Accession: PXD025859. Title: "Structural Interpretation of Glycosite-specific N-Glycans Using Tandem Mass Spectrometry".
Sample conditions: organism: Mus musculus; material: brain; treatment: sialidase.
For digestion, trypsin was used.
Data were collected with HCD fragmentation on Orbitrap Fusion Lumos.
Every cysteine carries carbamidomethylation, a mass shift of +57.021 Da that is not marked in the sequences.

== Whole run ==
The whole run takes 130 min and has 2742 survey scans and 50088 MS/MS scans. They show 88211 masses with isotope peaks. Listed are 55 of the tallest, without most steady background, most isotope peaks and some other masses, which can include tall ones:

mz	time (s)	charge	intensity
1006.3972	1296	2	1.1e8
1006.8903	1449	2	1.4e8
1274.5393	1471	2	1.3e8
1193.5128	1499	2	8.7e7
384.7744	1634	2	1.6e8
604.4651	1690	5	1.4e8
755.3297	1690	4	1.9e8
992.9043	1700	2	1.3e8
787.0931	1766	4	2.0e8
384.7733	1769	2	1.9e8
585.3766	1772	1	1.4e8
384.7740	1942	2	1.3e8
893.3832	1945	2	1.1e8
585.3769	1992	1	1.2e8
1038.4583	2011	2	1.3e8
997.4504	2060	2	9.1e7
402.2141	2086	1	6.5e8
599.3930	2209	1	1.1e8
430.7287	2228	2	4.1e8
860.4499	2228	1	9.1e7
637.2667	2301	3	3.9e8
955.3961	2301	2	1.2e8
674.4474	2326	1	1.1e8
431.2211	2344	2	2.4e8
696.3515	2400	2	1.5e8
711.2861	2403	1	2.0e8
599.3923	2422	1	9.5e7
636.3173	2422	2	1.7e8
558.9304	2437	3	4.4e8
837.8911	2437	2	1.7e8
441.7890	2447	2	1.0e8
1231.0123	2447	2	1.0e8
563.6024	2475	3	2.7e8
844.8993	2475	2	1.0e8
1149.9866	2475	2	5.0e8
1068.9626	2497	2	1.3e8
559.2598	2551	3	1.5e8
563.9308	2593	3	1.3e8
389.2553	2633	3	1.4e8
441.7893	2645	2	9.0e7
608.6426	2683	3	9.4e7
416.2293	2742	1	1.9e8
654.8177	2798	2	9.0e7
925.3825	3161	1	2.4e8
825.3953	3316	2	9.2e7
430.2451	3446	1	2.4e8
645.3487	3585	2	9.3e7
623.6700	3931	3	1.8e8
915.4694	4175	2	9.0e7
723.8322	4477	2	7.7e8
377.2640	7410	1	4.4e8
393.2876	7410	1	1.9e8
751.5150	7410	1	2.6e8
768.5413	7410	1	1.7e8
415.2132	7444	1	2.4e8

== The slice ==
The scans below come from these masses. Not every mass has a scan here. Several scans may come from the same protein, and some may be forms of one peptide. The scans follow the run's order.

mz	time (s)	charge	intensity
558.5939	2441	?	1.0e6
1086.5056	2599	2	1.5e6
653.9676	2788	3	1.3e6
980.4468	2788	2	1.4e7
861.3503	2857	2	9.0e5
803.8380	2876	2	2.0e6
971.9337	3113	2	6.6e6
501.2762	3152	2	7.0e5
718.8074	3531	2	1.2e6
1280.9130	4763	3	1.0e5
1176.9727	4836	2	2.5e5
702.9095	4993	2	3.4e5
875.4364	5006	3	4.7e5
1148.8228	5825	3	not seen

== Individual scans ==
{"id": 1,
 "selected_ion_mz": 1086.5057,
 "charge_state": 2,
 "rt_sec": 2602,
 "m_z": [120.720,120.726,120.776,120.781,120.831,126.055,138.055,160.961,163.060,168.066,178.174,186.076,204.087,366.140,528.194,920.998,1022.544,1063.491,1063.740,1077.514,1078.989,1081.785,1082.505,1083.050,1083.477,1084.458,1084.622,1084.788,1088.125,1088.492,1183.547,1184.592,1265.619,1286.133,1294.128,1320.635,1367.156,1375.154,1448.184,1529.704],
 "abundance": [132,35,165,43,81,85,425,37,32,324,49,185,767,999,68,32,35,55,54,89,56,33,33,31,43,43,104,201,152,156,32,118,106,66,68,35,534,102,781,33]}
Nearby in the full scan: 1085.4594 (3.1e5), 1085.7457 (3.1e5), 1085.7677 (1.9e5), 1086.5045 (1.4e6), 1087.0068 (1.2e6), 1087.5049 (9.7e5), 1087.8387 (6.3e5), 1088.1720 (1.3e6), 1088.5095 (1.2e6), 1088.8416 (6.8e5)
Peak labels: none made
Matches: not identified

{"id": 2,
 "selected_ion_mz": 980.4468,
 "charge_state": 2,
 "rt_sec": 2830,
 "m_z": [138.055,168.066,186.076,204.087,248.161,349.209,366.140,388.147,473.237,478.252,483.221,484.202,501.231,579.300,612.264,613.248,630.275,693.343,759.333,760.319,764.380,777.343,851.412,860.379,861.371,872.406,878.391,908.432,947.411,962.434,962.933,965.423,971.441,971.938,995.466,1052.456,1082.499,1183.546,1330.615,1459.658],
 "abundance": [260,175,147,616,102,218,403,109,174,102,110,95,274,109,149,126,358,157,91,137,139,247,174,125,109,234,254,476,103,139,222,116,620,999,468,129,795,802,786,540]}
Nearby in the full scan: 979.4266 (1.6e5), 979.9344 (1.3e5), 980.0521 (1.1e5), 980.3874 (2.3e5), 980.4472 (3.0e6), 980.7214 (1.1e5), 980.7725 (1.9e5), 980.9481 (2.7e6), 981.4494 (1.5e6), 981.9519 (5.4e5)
Peak labels:
  248.161 y2
  349.209 y3
  388.147 b4
  473.237 a5
  478.252 y4
  483.221 b5-H2O
  484.202 b5-NH3
  501.231 b5
  579.300 y5
  612.264 b6-H2O
  613.248 b6-NH3
  630.275 b6
  693.343 y6
  759.333 b7-H2O
  760.319 b7-NH3
  764.380 y7
  777.343 b7
  851.412 y8
  860.379 b8-H2O
  861.371 b8-NH3
  872.406 y17^2
  878.391 b8
  908.432 y9
  947.411 b9-H2O
  965.423 b9
  971.441 precursor-H2O^2
  971.938 precursor-NH3^2
  995.466 y10
  1052.456 b10
  1082.499 y11
  1183.546 y12
  1330.615 y13
  1459.658 y14
Matches:
#1 SENGLEFTSSGSANTETTK [99%]

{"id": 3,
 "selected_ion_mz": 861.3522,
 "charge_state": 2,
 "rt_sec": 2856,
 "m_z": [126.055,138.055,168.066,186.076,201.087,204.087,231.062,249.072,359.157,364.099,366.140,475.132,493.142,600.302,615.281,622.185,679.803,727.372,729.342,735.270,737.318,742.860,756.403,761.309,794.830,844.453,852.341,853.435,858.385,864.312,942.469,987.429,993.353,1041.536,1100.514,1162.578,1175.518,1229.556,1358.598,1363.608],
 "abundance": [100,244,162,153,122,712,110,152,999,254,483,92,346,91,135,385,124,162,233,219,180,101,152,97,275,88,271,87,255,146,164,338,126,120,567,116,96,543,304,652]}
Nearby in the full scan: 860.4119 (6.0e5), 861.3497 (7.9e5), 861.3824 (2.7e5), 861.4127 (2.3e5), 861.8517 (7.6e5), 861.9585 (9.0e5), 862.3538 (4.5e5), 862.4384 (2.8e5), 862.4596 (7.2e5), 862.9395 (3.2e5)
Peak labels:
  201.087 b2
  231.062 y2-H2O
  249.072 y2
  364.099 y3
  475.132 y4-H2O
  493.142 y4
  600.302 b6
  615.281 b11^2
  622.185 y5
  679.803 b12^2
  729.342 b7
  735.270 y6
  737.318 b13^2
  761.309 y13^2
  794.830 b14^2
  852.341 precursor-H2O^2
  858.385 b8
  864.312 y7
  987.429 b9
  993.353 y8
  1100.514 b10
  1229.556 b11
  1358.598 b12
Matches:
#1 AEAEKAEEELEEDDD [99%]

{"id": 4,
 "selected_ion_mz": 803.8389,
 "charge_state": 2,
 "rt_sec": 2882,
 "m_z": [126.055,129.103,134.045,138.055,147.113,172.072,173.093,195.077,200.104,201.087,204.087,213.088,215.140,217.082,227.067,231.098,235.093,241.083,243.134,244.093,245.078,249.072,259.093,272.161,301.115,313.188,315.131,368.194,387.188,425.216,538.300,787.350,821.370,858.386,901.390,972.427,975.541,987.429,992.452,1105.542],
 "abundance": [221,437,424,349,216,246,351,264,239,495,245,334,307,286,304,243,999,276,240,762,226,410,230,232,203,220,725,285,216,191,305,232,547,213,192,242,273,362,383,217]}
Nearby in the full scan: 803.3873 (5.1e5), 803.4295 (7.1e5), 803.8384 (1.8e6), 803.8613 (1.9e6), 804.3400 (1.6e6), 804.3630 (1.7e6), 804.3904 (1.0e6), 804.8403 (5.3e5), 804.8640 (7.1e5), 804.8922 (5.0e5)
Relative to scan 3, the neutral mass is about 115.03 Da lighter. Shared peaks include scan 3's b2, b8, b9 and y2.
Peak labels:
  134.045 y1
  173.093 a2
  201.087 b2
  249.072 y2
  858.386 b8
  987.429 b9
Matches:
#1 AEAEKAEEELEEDD [80%]

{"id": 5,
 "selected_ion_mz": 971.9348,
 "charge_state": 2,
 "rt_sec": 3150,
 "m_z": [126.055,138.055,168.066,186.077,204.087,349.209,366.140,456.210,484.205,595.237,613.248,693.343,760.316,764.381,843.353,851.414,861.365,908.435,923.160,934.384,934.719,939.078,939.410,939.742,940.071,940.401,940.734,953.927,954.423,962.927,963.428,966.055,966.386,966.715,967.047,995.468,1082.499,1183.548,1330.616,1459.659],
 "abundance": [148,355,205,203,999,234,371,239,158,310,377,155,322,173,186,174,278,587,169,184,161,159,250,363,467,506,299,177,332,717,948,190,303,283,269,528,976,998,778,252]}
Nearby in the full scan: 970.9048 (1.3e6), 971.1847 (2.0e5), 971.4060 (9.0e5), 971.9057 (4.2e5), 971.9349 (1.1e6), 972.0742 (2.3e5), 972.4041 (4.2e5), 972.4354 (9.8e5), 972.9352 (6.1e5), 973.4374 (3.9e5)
Against scan 2, the neutral mass is about 17.02 Da lighter. The peaks in common include scan 2's y7, y8, y9, y10, y11, y12, y13 and y14. Shifted by that mass: that scan's b5 to 484.205, b6 to 613.248, b7 to 760.316, b8 to 861.365.
Peak labels:
  349.209 y3
  456.210 a5
  484.205 b5
  595.237 b6-H2O
  613.248 b6
  693.343 y6
  760.316 b7
  764.381 y7
  843.353 b8-H2O
  851.414 y8
  861.365 b8
  908.435 y9
  962.927 precursor-H2O^2
  963.428 precursor-NH3^2
  995.468 y10
  1082.499 y11
  1183.548 y12
  1330.616 y13
  1459.659 y14
Matches:
#1 SEN[Ammonia-loss]GLEFTSSGSANTETTK [70%]

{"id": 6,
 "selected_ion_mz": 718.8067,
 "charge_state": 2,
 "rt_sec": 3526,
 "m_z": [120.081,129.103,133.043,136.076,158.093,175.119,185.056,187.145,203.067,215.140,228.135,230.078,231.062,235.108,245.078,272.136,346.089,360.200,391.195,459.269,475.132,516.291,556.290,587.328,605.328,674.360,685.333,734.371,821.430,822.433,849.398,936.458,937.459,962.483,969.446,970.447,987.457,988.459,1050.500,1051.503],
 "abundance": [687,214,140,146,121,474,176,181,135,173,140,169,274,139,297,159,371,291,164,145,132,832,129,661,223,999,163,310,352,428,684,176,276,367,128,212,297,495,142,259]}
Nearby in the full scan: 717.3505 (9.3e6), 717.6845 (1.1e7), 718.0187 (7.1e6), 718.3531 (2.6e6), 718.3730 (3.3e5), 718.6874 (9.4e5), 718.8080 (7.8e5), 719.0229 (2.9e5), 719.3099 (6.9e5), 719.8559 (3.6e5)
Peak labels:
  158.093 y1-NH3
  175.119 y1
  203.067 a2
  231.062 b2
  346.089 b3
  391.195 y3
  475.132 b4
  605.328 y5
  734.371 y6
  849.398 y7
  962.483 y8
Matches:
#1 DDDELDETLSER [99%]

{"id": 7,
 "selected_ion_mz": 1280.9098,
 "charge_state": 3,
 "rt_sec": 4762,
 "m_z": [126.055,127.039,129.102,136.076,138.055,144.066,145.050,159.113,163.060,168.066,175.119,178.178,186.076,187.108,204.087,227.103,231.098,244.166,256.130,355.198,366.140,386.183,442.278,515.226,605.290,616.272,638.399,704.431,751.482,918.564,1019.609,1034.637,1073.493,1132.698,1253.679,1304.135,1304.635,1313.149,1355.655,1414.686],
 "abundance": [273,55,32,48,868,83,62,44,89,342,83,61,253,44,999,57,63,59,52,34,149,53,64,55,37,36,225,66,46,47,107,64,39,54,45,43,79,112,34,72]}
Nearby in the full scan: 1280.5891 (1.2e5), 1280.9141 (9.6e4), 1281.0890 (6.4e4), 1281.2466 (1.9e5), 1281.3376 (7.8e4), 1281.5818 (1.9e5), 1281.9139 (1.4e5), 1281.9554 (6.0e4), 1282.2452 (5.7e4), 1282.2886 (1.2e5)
Peak labels: none made
Matches: not identified

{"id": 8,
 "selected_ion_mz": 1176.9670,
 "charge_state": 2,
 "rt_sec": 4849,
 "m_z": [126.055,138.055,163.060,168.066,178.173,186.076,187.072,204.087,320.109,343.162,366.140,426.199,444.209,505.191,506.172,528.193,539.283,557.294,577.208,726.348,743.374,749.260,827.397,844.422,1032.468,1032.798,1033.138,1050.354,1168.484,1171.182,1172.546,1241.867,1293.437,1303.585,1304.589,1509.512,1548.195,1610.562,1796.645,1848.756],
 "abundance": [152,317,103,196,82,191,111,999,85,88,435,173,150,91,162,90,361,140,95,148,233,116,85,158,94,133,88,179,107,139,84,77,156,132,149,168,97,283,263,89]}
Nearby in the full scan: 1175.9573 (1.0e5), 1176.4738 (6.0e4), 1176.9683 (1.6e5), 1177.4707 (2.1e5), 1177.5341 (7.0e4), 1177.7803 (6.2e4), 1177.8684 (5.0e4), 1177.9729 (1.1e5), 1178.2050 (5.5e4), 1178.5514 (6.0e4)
Peak labels:
  187.072 internal Q[Deamidated]G
  320.109 y3
  343.162 b3
  426.199 b4-H2O
  444.209 b4
  506.172 y5
  539.283 b5-H2O
  557.294 b5
  577.208 y6
  726.348 b6-NH3
  743.374 b6
  749.260 y8
  827.397 b7-NH3
  844.422 b7
  1050.354 y11
  1293.437 y13
  1303.585 b11
  1304.589 b11 isotope
  1509.512 y15
  1610.562 y16
  1796.645 y17
Matches:
#1 DNLTLWTSENQ[Deamidated]GDEGDAGEGEN[Deamidated] [70%]
#2 DNLTLWTSEN[Deamidated]QGDEGDAGEGEN[Deamidated] [25%]
These differ only in where the modification sits.

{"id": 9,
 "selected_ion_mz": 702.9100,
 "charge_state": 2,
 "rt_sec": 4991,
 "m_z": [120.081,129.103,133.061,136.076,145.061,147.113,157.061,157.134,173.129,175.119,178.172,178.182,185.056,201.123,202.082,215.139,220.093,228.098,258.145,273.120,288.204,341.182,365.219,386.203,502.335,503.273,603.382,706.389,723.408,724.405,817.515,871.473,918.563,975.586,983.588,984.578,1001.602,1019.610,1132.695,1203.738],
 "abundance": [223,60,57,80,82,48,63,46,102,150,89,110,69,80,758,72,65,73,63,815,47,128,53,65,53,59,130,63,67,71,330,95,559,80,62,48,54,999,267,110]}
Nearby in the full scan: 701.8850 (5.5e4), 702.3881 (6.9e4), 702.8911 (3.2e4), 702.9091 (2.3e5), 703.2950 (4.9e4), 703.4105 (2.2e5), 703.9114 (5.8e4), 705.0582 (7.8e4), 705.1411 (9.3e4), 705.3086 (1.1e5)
Peak labels:
  175.119 y1
  185.056 b2-NH3
  202.082 b2
  215.139 internal LT
  273.120 b3
  288.204 y2
  386.203 b4
  502.335 y4
  603.382 y5
  817.515 y7
  918.563 y8
  1001.602 y9-H2O
  1019.610 y9
  1132.695 y10
  1203.738 y11
Matches:
#1 SNALTTLTTTILR [99%]

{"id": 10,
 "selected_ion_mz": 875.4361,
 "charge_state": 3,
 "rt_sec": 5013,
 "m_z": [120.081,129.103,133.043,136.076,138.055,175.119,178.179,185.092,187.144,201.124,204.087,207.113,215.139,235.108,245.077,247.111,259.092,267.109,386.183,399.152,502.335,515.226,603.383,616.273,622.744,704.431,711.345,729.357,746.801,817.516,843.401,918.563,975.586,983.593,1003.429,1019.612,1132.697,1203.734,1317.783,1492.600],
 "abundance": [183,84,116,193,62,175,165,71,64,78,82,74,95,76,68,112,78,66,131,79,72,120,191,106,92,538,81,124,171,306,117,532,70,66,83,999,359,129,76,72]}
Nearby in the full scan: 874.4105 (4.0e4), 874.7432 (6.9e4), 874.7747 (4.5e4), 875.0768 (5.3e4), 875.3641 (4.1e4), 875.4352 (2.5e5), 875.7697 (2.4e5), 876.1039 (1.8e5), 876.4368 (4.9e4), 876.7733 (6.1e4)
Relative to scan 9, the neutral mass is about 1219.48 Da heavier. Recurring here: that scan's y1, y4, y5, y7, y8, y9, y10 and y11. Moved by the same mass: scan 9's b3 to 1492.600 (b13 here).
Peak labels:
  120.081 immonium F
  133.043 immonium C(cam)
  175.119 y1
  187.144 internal TL-CO
  215.139 internal TL
  267.109 internal HE
  386.183 b3
  502.335 y4
  515.226 b4
  603.383 y5
  616.273 b5
  704.431 y6
  711.345 b6-H2O
  729.357 b6
  746.801 b13^2
  817.516 y7
  843.401 b7
  918.563 y8
  1003.429 b8
  1019.612 y9
  1132.697 y10
  1203.734 y11
  1317.783 y12
  1492.600 b13
Matches:
#1 TFHETLNCCGSNALTTLTTTILR [99%]

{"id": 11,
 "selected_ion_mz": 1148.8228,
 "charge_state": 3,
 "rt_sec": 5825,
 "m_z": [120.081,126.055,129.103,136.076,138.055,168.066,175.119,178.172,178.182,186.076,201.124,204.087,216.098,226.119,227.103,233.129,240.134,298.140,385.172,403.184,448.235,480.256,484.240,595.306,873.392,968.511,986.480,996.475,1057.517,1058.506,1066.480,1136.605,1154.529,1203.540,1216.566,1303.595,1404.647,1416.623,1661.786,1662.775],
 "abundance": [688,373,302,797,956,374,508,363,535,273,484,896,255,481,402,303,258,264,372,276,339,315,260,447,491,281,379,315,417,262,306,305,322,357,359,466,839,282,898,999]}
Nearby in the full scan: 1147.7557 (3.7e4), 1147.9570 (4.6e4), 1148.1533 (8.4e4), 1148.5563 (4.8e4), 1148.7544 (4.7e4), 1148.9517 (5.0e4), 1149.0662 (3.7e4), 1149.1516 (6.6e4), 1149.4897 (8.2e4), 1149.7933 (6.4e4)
Peak labels:
  120.081 immonium F
  136.076 immonium Y
  175.119 y1
  201.124 b2
  216.098 internal SGA
  240.134 b3-H2O
  298.140 internal AEP
  480.256 y4
  1066.480 y10
  1203.540 y11
Matches:
#1 LSGAEPDDEEYQEFEEMLEHAEAAQ[Deamidated]DFASR [55%]

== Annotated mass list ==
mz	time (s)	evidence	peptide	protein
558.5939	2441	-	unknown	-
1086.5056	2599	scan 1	unknown	-
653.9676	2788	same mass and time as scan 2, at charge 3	SENGLEFTSSGSANTETTK	Vdac1
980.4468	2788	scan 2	SENGLEFTSSGSANTETTK	Vdac1
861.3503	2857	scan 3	AEAEKAEEELEEDDD	Tomm22
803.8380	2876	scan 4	AEAEKAEEELEEDD (uncertain)	Tomm22, if the peptide is right
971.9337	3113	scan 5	SEN[Ammonia-loss]GLEFTSSGSANTETTK (uncertain)	Vdac1, if the peptide is right
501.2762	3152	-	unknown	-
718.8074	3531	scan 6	DDDELDETLSER	Tomm22
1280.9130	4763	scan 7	unknown	-
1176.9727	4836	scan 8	DNLTLWTSENQ[Deamidated]GDEGDAGEGEN[Deamidated] (site uncertain)	Ywhab
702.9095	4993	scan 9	SNALTTLTTTILR	Cd81
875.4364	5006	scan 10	TFHETLNCCGSNALTTLTTTILR	Cd81
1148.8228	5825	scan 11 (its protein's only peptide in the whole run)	LSGAEPDDEEYQEFEEMLEHAEAAQ[Deamidated]DFASR (uncertain)	Vmp1, if the peptide is right (rests on one peptide)

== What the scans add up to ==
- Scans 3 and 6: 2 peptides of Mitochondrial import receptor subunit TOM22 homolog (Tomm22, Q9CPQ3). These scans cover residues 23-47 of its 142 residues. Scan 4 may belong here too.
- Scans 9 and 10: 2 peptides of CD81 antigen (Cd81, P35762). These scans cover residues 149-171 of its 236 residues.